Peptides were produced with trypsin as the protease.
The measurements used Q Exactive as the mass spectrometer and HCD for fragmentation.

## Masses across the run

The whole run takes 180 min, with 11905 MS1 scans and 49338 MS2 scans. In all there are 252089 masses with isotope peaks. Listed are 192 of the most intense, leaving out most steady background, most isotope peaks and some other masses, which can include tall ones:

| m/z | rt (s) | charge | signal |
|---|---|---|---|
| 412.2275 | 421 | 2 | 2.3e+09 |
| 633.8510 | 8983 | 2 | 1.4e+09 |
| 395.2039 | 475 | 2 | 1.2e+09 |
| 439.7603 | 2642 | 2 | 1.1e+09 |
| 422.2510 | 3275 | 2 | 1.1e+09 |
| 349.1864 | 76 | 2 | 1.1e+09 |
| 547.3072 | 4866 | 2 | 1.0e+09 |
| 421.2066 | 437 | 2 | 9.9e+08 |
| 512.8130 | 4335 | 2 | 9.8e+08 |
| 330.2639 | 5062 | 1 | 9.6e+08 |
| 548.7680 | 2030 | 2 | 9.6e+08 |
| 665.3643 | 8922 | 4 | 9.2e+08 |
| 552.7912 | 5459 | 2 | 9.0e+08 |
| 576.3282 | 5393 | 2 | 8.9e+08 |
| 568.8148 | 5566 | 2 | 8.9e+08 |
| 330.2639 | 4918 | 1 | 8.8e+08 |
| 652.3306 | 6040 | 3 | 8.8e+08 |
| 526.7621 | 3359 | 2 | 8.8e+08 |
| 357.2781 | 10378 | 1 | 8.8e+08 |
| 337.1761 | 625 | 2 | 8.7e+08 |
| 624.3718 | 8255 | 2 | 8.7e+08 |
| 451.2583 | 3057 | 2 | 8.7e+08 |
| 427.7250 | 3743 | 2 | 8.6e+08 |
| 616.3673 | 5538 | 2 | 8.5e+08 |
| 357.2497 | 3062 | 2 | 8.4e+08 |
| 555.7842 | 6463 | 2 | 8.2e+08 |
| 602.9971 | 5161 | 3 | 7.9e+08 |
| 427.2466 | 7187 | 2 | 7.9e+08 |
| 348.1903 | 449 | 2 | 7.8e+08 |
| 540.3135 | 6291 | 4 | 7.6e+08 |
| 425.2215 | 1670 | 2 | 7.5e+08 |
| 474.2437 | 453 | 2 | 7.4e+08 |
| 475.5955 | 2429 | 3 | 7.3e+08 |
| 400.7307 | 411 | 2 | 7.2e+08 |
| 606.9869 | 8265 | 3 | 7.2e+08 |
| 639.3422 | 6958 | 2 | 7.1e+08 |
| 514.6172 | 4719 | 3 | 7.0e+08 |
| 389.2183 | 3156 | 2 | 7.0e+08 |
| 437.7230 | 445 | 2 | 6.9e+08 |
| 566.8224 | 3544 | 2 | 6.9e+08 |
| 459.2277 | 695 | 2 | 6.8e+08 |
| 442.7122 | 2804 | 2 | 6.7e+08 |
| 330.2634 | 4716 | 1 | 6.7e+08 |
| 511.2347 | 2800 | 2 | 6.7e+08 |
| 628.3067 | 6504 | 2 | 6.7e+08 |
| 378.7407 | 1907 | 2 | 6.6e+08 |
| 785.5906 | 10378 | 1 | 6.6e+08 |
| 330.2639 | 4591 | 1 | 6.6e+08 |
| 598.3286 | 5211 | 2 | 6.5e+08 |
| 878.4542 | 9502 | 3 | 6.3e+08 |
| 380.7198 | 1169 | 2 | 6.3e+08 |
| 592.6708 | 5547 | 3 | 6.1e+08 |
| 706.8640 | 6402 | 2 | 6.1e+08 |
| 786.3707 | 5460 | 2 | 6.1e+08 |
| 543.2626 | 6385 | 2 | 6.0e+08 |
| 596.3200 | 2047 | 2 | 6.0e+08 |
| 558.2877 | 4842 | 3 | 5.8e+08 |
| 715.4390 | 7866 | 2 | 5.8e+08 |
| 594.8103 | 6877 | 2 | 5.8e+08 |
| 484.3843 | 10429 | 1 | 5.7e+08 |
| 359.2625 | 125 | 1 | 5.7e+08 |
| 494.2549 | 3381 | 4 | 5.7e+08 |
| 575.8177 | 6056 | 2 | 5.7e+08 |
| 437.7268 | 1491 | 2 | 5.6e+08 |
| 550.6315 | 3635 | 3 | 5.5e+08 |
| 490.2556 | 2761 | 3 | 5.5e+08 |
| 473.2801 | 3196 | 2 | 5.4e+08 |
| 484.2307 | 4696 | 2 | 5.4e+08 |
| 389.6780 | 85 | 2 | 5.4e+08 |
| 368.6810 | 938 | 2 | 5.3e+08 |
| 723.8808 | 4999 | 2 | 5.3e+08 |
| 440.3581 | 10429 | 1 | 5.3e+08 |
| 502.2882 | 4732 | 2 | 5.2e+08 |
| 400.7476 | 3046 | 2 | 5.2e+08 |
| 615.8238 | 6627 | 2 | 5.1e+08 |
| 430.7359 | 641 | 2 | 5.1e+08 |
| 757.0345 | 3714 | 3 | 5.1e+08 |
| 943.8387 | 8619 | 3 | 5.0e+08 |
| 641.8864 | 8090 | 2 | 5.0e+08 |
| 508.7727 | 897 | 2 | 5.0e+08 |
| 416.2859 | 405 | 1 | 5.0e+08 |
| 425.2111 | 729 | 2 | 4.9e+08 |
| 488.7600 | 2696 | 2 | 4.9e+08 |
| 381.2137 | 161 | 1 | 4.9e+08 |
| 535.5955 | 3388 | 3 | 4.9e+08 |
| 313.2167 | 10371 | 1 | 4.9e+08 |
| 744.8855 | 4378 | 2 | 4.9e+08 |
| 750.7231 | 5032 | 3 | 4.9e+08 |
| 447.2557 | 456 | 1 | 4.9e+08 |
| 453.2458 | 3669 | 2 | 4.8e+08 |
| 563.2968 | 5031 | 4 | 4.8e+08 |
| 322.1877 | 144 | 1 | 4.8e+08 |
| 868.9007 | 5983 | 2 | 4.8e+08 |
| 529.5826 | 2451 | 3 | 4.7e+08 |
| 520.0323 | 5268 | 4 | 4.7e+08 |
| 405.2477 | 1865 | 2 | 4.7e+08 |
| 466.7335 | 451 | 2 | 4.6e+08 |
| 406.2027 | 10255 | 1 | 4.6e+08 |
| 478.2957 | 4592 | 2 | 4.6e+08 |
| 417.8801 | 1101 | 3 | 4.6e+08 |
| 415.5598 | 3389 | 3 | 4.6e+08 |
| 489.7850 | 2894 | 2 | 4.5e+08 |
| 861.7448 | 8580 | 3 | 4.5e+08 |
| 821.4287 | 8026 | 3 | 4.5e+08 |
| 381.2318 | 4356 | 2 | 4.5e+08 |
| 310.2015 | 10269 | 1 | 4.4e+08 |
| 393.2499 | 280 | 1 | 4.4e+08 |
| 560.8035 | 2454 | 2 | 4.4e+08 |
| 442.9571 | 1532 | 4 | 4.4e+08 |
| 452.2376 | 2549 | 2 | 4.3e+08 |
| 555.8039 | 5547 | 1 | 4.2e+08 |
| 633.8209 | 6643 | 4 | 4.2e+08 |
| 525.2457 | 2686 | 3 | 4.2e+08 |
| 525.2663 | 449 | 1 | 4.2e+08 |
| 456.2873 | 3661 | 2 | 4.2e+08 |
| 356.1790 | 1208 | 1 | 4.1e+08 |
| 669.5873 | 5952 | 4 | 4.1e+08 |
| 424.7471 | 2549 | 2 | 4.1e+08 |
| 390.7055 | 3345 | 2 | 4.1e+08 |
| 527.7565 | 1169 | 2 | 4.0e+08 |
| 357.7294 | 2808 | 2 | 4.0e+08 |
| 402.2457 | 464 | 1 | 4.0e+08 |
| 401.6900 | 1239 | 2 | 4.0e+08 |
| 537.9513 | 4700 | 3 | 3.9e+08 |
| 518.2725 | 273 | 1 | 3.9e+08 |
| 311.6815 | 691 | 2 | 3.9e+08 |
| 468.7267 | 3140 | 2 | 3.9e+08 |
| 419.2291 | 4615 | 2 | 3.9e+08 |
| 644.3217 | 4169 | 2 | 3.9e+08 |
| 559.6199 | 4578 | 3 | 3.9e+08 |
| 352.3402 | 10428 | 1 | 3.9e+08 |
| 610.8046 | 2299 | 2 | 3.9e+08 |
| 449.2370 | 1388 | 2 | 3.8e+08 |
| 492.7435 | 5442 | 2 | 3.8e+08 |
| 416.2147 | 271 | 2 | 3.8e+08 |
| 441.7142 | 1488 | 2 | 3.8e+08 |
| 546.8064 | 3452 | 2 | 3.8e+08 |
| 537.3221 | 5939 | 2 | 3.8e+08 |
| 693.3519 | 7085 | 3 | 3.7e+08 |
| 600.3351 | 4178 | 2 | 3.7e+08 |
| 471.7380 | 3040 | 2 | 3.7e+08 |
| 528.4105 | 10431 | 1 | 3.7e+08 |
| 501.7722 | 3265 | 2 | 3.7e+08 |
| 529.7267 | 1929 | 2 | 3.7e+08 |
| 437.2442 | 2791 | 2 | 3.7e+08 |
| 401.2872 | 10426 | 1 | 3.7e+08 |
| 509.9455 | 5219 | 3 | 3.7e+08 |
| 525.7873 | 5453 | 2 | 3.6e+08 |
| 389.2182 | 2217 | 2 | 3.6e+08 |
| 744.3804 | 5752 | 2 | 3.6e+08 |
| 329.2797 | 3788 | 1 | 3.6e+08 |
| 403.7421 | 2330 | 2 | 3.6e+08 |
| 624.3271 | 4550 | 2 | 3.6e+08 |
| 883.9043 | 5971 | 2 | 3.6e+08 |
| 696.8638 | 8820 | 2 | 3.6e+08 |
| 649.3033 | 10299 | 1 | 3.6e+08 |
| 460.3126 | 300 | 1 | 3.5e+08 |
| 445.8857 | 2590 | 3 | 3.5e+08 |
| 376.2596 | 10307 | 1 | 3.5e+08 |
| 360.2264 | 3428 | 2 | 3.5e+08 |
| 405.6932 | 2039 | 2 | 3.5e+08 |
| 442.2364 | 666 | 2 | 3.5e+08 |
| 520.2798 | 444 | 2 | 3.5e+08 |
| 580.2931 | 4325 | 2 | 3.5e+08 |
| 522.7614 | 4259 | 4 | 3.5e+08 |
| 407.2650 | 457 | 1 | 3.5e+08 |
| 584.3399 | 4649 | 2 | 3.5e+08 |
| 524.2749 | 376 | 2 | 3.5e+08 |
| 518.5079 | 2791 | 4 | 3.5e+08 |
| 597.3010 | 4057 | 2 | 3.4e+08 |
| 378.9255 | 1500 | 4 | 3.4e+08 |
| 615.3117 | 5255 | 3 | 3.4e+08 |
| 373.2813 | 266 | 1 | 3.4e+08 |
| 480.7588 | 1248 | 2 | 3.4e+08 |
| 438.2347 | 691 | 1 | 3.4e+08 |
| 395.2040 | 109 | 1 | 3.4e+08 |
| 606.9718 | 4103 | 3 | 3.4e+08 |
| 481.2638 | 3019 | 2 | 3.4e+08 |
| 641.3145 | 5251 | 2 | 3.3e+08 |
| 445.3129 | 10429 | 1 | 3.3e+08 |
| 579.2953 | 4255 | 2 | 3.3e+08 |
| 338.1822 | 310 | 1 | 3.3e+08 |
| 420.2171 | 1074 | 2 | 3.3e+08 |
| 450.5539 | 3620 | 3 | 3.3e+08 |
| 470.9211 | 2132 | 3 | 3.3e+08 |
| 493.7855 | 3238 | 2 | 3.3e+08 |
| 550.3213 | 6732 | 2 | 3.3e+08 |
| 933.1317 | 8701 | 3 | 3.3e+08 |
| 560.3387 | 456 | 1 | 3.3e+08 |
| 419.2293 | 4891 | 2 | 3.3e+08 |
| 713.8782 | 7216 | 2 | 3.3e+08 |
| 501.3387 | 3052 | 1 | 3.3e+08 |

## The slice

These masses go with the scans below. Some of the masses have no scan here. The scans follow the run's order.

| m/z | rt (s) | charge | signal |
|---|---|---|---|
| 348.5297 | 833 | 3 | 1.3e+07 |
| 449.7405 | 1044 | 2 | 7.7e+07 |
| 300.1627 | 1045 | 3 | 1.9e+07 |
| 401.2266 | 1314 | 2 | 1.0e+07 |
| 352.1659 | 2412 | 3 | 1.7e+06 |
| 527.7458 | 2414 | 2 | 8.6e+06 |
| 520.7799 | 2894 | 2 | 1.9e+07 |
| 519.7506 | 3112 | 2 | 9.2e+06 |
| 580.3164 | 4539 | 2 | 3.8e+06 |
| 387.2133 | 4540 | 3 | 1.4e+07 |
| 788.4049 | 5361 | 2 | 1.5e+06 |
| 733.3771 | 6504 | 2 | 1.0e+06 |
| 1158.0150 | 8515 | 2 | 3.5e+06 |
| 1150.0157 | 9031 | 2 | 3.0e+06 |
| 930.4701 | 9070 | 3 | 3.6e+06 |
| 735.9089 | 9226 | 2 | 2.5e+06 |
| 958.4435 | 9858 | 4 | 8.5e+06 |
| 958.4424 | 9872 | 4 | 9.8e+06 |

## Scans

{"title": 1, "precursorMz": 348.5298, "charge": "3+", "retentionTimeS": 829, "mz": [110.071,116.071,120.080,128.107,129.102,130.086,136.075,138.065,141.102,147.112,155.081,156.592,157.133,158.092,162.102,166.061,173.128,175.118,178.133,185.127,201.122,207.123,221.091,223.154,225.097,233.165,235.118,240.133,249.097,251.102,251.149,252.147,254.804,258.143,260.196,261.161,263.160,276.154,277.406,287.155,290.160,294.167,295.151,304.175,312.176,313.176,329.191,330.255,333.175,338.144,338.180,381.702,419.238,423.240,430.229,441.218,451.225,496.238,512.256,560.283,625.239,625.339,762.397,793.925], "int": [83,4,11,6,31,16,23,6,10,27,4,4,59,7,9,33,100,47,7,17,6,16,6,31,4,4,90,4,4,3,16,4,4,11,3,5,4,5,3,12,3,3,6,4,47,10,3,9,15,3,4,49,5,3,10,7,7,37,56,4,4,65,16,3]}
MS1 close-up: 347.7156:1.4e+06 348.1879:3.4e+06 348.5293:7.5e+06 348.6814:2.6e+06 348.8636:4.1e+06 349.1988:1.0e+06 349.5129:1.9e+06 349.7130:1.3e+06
Best match: LAPHIAEHR, 99%
What each peak is: 110.07 is imm(H), 156.59 is y2++, 157.13 is a2, 158.09 is y1-NH3, 175.12 is y1, 185.13 is b2, 207.12 is internal-PH-CO, 223.15 is internal-HI-CO, 235.12 is internal-PH, 251.15 is internal-HI, 254.80 is y6+++, 287.16 is y7+++, 294.17 is y2-H2O, 295.15 is y2-NH3, 312.18 is y2, 313.18 is y5++, 338.14 is internal-AEH, 381.70 is y6++, 419.24 is b4, 430.23 is y7++, 441.22 is y3, 451.23 is internal-HIAE, 512.26 is y4, 625.34 is y5, 762.40 is y6

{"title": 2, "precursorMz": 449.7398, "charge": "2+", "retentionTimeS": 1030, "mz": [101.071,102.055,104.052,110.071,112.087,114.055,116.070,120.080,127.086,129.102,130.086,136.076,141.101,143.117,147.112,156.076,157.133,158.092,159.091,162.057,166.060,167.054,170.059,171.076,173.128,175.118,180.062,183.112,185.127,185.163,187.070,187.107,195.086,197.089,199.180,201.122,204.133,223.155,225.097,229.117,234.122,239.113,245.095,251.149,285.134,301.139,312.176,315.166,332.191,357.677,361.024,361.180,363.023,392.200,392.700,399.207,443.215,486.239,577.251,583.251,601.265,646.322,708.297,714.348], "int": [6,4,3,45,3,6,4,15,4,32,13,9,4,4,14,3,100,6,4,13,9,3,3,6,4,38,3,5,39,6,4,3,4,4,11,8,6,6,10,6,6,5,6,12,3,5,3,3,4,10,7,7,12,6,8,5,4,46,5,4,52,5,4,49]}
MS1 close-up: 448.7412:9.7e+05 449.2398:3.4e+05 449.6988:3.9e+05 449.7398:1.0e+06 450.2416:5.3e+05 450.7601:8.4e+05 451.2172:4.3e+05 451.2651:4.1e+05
Best match: ALLDSSHR, 99%
What each peak is: 110.07 is imm(H), 112.09 is imm(R-NH3), 157.13 is a2, 158.09 is y1-NH3, 175.12 is y1, 185.13 is b2, 201.12 is internal-LD-CO, 225.10 is internal-SH, 229.12 is internal-LD, 301.14 is y5++, 312.18 is y2, 357.68 is y6++, 399.21 is y3, 486.24 is y4, 583.25 is y5-H2O, 601.27 is y5, 714.35 is y6

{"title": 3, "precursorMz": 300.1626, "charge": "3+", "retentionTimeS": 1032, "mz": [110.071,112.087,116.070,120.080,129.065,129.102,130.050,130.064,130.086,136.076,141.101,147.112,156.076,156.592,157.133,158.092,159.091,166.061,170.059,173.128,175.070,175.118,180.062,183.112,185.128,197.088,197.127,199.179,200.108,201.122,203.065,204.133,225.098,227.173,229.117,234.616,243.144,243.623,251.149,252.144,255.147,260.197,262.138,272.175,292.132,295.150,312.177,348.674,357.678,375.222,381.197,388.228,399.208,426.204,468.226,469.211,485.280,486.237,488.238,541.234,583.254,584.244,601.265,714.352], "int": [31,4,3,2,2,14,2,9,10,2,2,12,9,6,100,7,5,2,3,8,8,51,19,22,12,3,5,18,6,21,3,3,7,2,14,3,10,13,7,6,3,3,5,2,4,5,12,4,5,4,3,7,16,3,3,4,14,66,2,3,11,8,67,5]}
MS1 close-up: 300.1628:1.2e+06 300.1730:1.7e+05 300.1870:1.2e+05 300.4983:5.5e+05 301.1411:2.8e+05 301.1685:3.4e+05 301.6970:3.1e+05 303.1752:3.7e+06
Same neutral mass as scan 2, at another charge and at about the same time. Shared peaks include scan 2's b2, y1, y2, y3, y4, y5, y6 and y6++.
Best match: ALLDSSHR, 99%
What each peak is: 110.07 is imm(H), 112.09 is imm(R-NH3), 156.59 is y2++, 157.13 is a2, 158.09 is y1-NH3, 175.07 is internal-SS, 175.12 is y1, 185.13 is b2, 199.18 is internal-LL-CO, 200.11 is y3++, 201.12 is internal-LD-CO, 203.07 is internal-DS, 225.10 is internal-SH, 227.17 is internal-LL, 229.12 is internal-LD, 234.62 is y4-H2O++, 243.62 is y4++, 292.13 is y5-H2O++, 295.15 is y2-NH3, 312.18 is y2, 348.67 is y6-H2O++, 357.68 is y6++, 381.20 is y3-H2O, 399.21 is y3, 468.23 is y4-H2O, 469.21 is y4-NH3, 486.24 is y4, 583.25 is y5-H2O, 584.24 is y5-NH3, 601.27 is y5, 714.35 is y6

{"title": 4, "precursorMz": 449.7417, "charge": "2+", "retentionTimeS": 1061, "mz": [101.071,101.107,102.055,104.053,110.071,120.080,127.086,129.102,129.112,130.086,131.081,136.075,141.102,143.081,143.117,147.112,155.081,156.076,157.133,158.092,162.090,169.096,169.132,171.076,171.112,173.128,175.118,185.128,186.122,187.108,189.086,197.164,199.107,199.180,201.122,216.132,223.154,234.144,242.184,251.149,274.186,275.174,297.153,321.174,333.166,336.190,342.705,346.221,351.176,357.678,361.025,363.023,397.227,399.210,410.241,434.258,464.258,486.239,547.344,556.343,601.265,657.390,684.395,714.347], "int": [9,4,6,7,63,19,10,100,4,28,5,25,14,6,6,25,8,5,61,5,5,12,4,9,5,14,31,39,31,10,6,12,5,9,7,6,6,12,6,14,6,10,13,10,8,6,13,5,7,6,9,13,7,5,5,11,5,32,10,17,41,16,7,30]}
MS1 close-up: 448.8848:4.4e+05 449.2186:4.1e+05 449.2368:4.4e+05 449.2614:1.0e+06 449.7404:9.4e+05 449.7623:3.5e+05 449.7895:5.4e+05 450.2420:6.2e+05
Same neutral mass as scan 3, at another charge and at about the same time. Shared peaks include scan 3's b2, y1, y3, y4, y5, y6 and y6++.
Best match: ALLDSSHR, 98%
What each peak is: 110.07 is imm(H), 129.11 is imm(R), 157.13 is a2, 158.09 is y1-NH3, 175.12 is y1, 185.13 is b2, 357.68 is y6++, 399.21 is y3, 486.24 is y4, 601.27 is y5, 714.35 is y6

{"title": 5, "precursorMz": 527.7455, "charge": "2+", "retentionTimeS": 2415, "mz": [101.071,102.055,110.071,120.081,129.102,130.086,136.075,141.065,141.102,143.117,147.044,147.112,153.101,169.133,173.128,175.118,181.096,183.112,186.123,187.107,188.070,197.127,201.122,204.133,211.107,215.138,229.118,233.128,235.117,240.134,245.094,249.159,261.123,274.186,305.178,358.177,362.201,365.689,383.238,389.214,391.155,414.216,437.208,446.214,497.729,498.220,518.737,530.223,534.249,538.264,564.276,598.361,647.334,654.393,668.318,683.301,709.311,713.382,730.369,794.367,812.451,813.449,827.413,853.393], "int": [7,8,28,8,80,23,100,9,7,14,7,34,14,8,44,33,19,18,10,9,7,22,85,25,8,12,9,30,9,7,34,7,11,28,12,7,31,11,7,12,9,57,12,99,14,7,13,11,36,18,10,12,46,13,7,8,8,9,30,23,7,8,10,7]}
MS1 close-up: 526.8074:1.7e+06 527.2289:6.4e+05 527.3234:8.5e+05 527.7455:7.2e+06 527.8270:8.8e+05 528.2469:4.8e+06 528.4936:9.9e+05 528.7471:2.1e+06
Best match: YPM(ox)LGDGTGK, 99%
What each peak is: 129.10 is y1-H2O, 130.09 is y1-NH3, 136.08 is imm(Y), 147.11 is y1, 186.12 is y2-H2O, 187.11 is y2-NH3, 204.13 is y2, 233.13 is a2, 261.12 is b2, 305.18 is y3, 358.18 is internal-PM(ox)L, 362.20 is y4, 414.22 is y9-CH4SO++, 437.21 is y9-H2O++, 446.21 is y9++, 518.74 is precursor-H2O++, 530.22 is internal-PM(ox)LGD, 534.25 is y6, 647.33 is y7, 730.37 is y8-CH4SO, 794.37 is y8

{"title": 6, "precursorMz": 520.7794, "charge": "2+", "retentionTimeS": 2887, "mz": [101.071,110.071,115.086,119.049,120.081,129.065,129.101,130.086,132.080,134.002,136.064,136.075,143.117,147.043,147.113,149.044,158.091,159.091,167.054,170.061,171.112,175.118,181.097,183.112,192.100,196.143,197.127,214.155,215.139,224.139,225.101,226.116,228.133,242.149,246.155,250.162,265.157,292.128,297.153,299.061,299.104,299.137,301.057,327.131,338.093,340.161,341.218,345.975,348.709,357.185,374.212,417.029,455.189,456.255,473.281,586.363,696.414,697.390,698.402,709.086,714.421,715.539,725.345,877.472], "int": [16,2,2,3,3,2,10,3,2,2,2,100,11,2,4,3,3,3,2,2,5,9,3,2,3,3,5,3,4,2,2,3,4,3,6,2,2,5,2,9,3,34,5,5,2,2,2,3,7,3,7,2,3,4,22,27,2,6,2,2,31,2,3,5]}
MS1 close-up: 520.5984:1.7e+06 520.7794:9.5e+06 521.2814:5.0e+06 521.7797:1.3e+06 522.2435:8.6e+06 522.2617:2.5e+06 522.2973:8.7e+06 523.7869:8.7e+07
Best match: YYQIVQAR, 99%
What each peak is: 101.07 is imm(Q), 136.08 is imm(Y), 158.09 is y1-NH3, 175.12 is y1, 214.16 is internal-QI-CO, 228.13 is internal-VQ, 242.15 is internal-QI, 246.16 is y2, 292.13 is internal-YQ, 299.14 is a2, 327.13 is b2, 341.22 is internal-QIV, 357.19 is y3-NH3, 374.21 is y3, 455.19 is b3, 456.26 is y4-NH3, 473.28 is y4, 586.36 is y5, 697.39 is y6-NH3, 714.42 is y6

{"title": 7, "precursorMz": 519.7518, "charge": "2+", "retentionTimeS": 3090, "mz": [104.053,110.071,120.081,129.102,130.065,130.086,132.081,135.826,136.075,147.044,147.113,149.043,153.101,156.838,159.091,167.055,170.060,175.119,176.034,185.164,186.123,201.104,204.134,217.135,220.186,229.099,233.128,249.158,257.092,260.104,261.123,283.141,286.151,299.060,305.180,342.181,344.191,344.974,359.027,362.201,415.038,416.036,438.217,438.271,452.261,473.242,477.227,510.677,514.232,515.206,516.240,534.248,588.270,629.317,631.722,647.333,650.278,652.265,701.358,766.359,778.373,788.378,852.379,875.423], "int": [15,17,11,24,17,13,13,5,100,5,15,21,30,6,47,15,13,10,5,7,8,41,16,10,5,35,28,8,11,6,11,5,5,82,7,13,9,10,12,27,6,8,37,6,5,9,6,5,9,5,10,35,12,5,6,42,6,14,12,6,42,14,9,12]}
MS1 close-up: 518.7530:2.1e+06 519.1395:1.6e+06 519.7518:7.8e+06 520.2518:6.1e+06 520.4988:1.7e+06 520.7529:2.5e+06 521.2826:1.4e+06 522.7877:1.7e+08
Against scan 5, this peptide measures about 15.99 Da lighter. Recurring here: scan 5's b2, y1, y2, y3, y4, y6 and y7. Shifted by that mass, divided by the ion's charge: scan 5's y8 to 778.37, y9++ to 438.22.
Best match: YPMLGDGTGK, 99%
What each peak is: 104.05 is imm(M), 129.10 is y1-H2O, 130.09 is y1-NH3, 136.08 is imm(Y), 147.11 is y1, 186.12 is y2-H2O, 201.10 is internal-PM-CO, 204.13 is y2, 229.10 is internal-PM, 233.13 is a2, 261.12 is b2, 305.18 is y3, 342.18 is internal-PML, 344.19 is y4-H2O, 362.20 is y4, 438.22 is y9++, 477.23 is y5, 514.23 is internal-PMLGD, 516.24 is y6-H2O, 534.25 is y6, 629.32 is y7-H2O, 647.33 is y7, 778.37 is y8, 875.42 is y9

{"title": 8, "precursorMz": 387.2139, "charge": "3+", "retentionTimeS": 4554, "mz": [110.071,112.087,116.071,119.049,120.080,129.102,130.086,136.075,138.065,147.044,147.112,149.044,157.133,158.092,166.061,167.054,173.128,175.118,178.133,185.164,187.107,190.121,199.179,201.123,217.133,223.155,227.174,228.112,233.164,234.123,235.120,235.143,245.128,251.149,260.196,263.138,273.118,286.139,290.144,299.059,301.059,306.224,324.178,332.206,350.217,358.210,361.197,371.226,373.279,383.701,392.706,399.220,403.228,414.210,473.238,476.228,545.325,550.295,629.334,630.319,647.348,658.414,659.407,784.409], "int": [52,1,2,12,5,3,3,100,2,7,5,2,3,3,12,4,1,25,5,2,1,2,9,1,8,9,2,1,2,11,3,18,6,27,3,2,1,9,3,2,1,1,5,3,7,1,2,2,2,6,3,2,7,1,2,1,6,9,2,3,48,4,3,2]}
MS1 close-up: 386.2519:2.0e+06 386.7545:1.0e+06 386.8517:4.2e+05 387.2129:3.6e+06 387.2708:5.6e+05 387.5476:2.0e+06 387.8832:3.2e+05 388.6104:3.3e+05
Best match: YVLHPFLDR, 99%
What each peak is: 110.07 is imm(H), 112.09 is imm(R-NH3), 120.08 is imm(F), 136.08 is imm(Y), 158.09 is y1-NH3, 175.12 is y1, 223.16 is internal-LH-CO, 235.12 is internal-HP, 235.14 is a2, 245.13 is b2-H2O, 251.15 is internal-LH, 263.14 is b2, 273.12 is y2-NH3, 290.14 is y2, 324.18 is y5++, 350.22 is internal-VLH, 358.21 is b3-H2O, 383.70 is y6-H2O++, 392.71 is y6++, 403.23 is y3, 473.24 is internal-PFLD, 550.30 is y4, 629.33 is y5-H2O, 630.32 is y5-NH3, 647.35 is y5, 784.41 is y6

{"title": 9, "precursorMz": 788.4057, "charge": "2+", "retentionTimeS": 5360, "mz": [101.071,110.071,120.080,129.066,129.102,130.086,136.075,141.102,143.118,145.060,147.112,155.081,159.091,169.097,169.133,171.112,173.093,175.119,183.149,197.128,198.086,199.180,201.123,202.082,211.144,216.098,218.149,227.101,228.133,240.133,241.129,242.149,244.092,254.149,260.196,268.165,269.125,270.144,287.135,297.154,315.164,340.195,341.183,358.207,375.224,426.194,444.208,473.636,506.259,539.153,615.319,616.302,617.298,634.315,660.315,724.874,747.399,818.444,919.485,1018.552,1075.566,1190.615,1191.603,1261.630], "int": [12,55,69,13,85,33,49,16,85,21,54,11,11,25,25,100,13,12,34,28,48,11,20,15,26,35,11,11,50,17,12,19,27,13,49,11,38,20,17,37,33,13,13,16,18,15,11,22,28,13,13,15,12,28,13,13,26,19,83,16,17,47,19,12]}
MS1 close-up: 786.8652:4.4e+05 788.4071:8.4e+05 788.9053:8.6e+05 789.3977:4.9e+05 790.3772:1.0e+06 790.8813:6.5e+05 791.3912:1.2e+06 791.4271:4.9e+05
Best match: VAGSAN(deam)GVTALQMDIK, 90%
What each peak is: 101.07 is imm(Q), 129.07 is internal-AG, 129.10 is y1-H2O, 130.09 is y1-NH3, 143.12 is a2, 145.06 is internal-GS, 147.11 is y1, 155.08 is internal-TA-H2O, 171.11 is b2, 173.09 is internal-TA, 198.09 is internal-AGS-H2O, 201.12 is internal-VT, 216.10 is internal-AGS, 228.13 is b3, 242.15 is internal-LQ, 244.09 is internal-AN(deam)G, 260.20 is y2, 287.14 is internal-AGSA, 297.15 is b4-H2O, 315.16 is b4, 375.22 is y3, 506.26 is y4, 616.30 is y5-H2O, 617.30 is y5-NH3, 634.32 is y5, 747.40 is y6, 818.44 is y7, 919.49 is y8, 1018.55 is y9, 1075.57 is y10, 1190.62 is y11, 1261.63 is y12

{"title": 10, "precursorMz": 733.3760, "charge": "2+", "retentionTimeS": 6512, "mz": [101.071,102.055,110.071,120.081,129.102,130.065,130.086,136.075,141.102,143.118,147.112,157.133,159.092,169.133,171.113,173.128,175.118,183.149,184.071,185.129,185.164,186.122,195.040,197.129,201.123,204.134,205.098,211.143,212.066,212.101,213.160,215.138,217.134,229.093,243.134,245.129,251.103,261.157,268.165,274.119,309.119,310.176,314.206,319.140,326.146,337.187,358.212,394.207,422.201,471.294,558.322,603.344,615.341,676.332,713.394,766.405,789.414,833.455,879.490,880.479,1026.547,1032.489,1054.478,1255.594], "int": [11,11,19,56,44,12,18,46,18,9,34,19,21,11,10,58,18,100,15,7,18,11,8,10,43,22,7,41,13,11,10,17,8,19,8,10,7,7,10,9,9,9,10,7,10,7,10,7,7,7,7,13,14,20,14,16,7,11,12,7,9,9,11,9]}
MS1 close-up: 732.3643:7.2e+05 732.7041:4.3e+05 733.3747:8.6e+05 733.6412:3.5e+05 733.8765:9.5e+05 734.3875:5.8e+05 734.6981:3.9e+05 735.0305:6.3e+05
Best match: PIGSFMFAGPTGVGK, 99%
What each peak is: 120.08 is imm(F), 129.10 is y1-H2O, 130.09 is y1-NH3, 147.11 is y1, 183.15 is a2, 186.12 is y2-H2O, 204.13 is y2, 211.14 is b2, 268.17 is b3, 337.19 is b4-H2O, 558.32 is y6, 615.34 is y7, 676.33 is y14-NH3++, 833.46 is y9

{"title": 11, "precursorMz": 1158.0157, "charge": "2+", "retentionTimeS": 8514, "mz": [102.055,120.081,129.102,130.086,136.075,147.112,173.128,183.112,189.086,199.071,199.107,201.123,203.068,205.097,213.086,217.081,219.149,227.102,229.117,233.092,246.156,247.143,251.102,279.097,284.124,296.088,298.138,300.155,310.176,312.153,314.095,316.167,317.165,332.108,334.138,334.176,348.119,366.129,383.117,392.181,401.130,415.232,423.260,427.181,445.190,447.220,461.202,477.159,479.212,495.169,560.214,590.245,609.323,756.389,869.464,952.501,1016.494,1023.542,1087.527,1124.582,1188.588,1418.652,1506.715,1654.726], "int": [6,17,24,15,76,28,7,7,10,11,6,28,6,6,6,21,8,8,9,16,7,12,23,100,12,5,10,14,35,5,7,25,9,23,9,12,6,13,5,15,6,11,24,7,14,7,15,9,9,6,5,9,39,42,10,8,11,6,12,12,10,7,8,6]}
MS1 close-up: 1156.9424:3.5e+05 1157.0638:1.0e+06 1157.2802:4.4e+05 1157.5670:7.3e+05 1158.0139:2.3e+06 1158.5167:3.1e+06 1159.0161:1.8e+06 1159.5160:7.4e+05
Best match: YDLSEDSSTETAM(ox)IFGELYK, 99%
What each peak is: 102.06 is imm(E), 120.08 is imm(F), 129.10 is y1-H2O, 130.09 is y1-NH3, 136.08 is imm(Y), 147.11 is y1, 173.13 is internal-LS-CO, 183.11 is internal-LS-H2O, 189.09 is internal-ST, 199.07 is internal-SE-H2O, 201.12 is internal-LS, 205.10 is internal-FG, 217.08 is internal-SE, 229.12 is internal-DL, 251.10 is a2, 279.10 is b2, 300.16 is internal-GEL, 310.18 is y2, 314.10 is internal-SED-H2O, 332.11 is internal-SED, 334.14 is internal-FGE, 392.18 is b3, 423.26 is y3, 445.19 is internal-DLSE, 447.22 is internal-IFGE, 461.20 is b4-H2O, 479.21 is b4, 590.25 is b5-H2O, 609.32 is y5, 756.39 is y6, 869.46 is y7, 1023.54 is y9-CH4SO, 1188.59 is y10

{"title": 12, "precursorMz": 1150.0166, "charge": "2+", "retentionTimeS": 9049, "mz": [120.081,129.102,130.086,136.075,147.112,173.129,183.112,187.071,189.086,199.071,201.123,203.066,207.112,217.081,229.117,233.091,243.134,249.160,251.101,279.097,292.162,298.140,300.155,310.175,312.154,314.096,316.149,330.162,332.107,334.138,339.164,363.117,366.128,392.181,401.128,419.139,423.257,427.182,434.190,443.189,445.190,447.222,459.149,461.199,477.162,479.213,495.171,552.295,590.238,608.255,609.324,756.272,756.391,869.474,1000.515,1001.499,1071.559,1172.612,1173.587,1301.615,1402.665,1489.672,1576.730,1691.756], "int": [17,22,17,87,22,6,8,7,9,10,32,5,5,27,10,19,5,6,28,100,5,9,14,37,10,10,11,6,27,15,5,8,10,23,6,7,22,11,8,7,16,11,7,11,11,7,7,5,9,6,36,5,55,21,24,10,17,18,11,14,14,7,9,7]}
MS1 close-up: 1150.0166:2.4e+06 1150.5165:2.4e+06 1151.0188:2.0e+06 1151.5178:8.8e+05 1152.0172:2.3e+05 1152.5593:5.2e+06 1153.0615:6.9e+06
Against scan 11, this peptide measures about 16.00 Da lighter. Shared peaks include that scan's b3, b4, y1, y2, y3, y5, y6 and y7. Moved by the same mass: that scan's y10 to 1172.61.
Best match: YDLSEDSSTETAMIFGELYK, 99%
What each peak is: 120.08 is imm(F), 129.10 is y1-H2O, 130.09 is y1-NH3, 136.08 is imm(Y), 147.11 is y1, 173.13 is internal-LS-CO, 183.11 is internal-LS-H2O, 187.07 is internal-GE, 189.09 is internal-ST, 199.07 is internal-SE-H2O, 201.12 is internal-LS, 203.07 is internal-DS, 217.08 is internal-SE, 229.12 is internal-DL, 243.13 is internal-EL, 251.10 is a2, 279.10 is b2, 292.16 is y2-H2O, 298.14 is internal-DLS-H2O, 300.16 is internal-GEL, 310.18 is y2, 312.15 is internal-LSE-H2O, 314.10 is internal-SED-H2O, 316.15 is internal-DLS, 330.16 is internal-LSE, 332.11 is internal-SED, 334.14 is internal-FGE, 392.18 is b3, 419.14 is internal-SEDS, 423.26 is y3, 445.19 is internal-DLSE, 447.22 is internal-IFGE, 461.20 is b4-H2O, 479.21 is b4, 552.30 is y4, 590.24 is b5-H2O, 608.26 is b5, 609.32 is y5, 756.39 is y6, 869.47 is y7, 1000.52 is y8, 1071.56 is y9, 1172.61 is y10, 1576.73 is y14, 1691.76 is y15

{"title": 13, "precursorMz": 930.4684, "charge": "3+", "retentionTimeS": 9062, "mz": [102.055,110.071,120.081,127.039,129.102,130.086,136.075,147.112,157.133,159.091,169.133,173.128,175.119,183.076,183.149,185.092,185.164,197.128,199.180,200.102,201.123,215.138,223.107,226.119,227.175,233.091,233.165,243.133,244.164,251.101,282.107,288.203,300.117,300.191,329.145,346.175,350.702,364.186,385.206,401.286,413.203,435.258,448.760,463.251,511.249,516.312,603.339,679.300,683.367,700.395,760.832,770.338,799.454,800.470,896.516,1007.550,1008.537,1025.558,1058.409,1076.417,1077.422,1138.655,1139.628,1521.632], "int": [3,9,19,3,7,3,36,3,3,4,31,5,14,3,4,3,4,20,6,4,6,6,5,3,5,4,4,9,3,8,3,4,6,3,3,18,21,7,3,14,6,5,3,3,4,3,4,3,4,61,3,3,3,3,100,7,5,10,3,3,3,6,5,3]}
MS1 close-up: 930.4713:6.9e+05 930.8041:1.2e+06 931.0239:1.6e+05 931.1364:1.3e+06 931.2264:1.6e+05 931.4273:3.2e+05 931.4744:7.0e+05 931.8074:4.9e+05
Best match: no peptide assigned

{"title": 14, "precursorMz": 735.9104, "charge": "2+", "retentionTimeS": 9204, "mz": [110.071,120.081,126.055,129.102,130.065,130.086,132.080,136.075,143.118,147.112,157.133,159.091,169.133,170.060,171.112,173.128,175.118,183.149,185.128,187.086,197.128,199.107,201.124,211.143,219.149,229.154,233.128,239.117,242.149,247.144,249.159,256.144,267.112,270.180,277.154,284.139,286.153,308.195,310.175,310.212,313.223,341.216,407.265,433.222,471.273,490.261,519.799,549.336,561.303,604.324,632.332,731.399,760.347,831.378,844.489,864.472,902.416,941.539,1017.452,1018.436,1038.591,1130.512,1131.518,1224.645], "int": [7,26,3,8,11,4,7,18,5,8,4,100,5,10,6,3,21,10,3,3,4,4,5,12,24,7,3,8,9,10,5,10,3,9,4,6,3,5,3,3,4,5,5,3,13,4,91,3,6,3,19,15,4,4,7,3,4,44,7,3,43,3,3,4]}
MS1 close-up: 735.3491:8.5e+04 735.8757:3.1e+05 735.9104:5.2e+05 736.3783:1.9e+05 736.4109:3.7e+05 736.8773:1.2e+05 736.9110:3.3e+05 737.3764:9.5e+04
Best match: FVWPPLVAAISDR, 99%
What each peak is: 120.08 is imm(F), 143.12 is internal-VA-CO, 157.13 is internal-AI-CO, 159.09 is imm(W), 171.11 is internal-VA, 173.13 is internal-IS-CO, 175.12 is y1, 183.15 is internal-PL-CO, 185.13 is internal-AI, 201.12 is internal-IS, 211.14 is internal-PL, 219.15 is a2, 242.15 is internal-VAA, 247.14 is b2, 256.14 is internal-WP-CO, 284.14 is internal-WP, 286.15 is internal-VW, 308.20 is internal-PPL, 310.21 is internal-PLV, 407.27 is internal-PPLV, 433.22 is b3, 471.27 is y9++, 490.26 is y4, 519.80 is y10++, 549.34 is internal-PPLVAA, 561.30 is y5, 604.32 is y11-NH3++, 632.33 is y6, 731.40 is y7, 844.49 is y8, 941.54 is y9, 1038.59 is y10

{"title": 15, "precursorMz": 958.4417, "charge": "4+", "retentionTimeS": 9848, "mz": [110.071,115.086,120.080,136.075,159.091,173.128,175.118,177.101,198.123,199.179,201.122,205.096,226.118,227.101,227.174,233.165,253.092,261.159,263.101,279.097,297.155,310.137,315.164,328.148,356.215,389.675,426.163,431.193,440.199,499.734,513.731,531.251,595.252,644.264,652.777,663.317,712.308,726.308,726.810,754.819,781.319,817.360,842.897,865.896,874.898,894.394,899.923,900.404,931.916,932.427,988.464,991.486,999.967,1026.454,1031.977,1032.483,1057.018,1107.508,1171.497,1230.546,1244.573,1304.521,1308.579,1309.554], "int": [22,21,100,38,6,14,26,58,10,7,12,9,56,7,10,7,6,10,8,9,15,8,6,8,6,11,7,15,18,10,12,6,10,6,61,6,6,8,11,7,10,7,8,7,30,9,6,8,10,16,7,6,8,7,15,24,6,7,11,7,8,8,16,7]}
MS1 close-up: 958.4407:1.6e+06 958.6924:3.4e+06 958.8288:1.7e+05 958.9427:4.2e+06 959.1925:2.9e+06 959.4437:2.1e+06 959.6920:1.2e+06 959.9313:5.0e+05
Best match: GFPQAASAHDTFYDFISLNPETLHNYLWAM(ox)SDR, 90%
What each peak is: 110.07 is imm(H), 120.08 is imm(F), 136.08 is imm(Y), 159.09 is imm(W), 173.13 is internal-IS-CO, 175.12 is y1, 177.10 is a2, 198.12 is internal-PQ-CO, 201.12 is internal-IS, 205.10 is b2, 226.12 is internal-PQ, 227.10 is internal-PE, 233.17 is internal-FI-CO, 253.09 is internal-HD, 261.16 is internal-FI, 263.10 is internal-DF, 279.10 is internal-YD, 297.16 is internal-PQA, 310.14 is internal-PET-H2O, 315.16 is internal-SLN, 328.15 is internal-PET, 426.16 is internal-FYD, 531.25 is y5-CH4SO, 595.25 is y5, 754.82 is b14++, 781.32 is y6, 817.36 is y13-H2O++, 842.90 is y14-CH4SO++, 865.90 is y14-H2O++, 874.90 is y14++, 894.39 is y7, 899.92 is y15-CH4SO++, 931.92 is y15++, 988.46 is y16++, 1031.98 is y17++, 1032.48 is y17++ isotope, 1107.51 is y9-CH4SO, 1171.50 is y9, 1230.55 is b12, 1244.57 is y10-CH4SO, 1308.58 is y10

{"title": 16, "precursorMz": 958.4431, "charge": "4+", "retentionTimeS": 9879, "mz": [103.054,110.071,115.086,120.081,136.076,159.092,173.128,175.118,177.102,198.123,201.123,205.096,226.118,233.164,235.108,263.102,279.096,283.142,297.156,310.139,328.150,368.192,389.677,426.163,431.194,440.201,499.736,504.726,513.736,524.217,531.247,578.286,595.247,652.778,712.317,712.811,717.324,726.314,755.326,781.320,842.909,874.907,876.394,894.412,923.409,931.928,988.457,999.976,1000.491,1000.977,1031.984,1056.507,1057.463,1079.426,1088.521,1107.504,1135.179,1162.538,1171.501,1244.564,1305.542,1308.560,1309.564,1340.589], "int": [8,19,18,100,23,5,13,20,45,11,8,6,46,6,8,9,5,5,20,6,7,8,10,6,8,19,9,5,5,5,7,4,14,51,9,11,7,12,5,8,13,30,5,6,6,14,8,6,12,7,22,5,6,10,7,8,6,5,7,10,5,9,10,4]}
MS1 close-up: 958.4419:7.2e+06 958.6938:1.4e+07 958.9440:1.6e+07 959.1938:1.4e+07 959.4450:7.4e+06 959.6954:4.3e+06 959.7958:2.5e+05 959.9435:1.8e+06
The same precursor as scan 15. Shared peaks include that scan's y6, y7, y9, y10, y14++, y15++, y16++ and y17++.
Best match: GFPQAASAHDTFYDFISLNPETLHNYLWAM(ox)SDR, 90%
What each peak is: 110.07 is imm(H), 120.08 is imm(F), 136.08 is imm(Y), 159.09 is imm(W), 173.13 is internal-IS-CO, 175.12 is y1, 177.10 is a2, 198.12 is internal-PQ-CO, 201.12 is internal-IS, 205.10 is b2, 226.12 is internal-PQ, 235.11 is internal-DF-CO, 263.10 is internal-DF, 279.10 is internal-YD, 297.16 is internal-PQA, 310.14 is internal-PET-H2O, 328.15 is internal-PET, 368.19 is internal-PQAA, 426.16 is internal-FYD, 524.22 is y4, 531.25 is y5-CH4SO, 578.29 is internal-PETLH, 595.25 is y5, 717.32 is y6-CH4SO, 781.32 is y6, 874.91 is y14++, 876.39 is y7-H2O, 894.41 is y7, 923.41 is y15-NH3++, 931.93 is y15++, 988.46 is y16++, 999.98 is y17-CH4SO++, 1031.98 is y17++, 1057.46 is y8, 1088.52 is y18++, 1171.50 is y9, 1308.56 is y10, 1309.56 is y10 isotope

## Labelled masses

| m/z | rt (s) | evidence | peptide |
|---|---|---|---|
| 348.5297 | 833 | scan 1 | LAPHIAEHR |
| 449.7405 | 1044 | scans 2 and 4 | ALLDSSHR |
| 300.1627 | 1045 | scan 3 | ALLDSSHR |
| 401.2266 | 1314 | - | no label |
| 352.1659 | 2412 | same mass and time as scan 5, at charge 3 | YPM(ox)LGDGTGK |
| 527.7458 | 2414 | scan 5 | YPM(ox)LGDGTGK |
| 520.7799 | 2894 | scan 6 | YYQIVQAR |
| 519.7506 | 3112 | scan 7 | YPMLGDGTGK |
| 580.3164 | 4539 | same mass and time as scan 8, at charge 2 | YVLHPFLDR |
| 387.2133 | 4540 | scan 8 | YVLHPFLDR |
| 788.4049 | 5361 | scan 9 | VAGSAN(deam)GVTALQMDIK |
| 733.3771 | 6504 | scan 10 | PIGSFMFAGPTGVGK |
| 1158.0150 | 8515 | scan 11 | YDLSEDSSTETAM(ox)IFGELYK |
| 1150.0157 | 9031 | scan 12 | YDLSEDSSTETAMIFGELYK |
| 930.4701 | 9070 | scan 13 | no label |
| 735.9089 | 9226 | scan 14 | FVWPPLVAAISDR |
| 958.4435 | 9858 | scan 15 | GFPQAASAHDTFYDFISLNPETLHNYLWAM(ox)SDR |
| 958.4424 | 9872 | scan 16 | GFPQAASAHDTFYDFISLNPETLHNYLWAM(ox)SDR |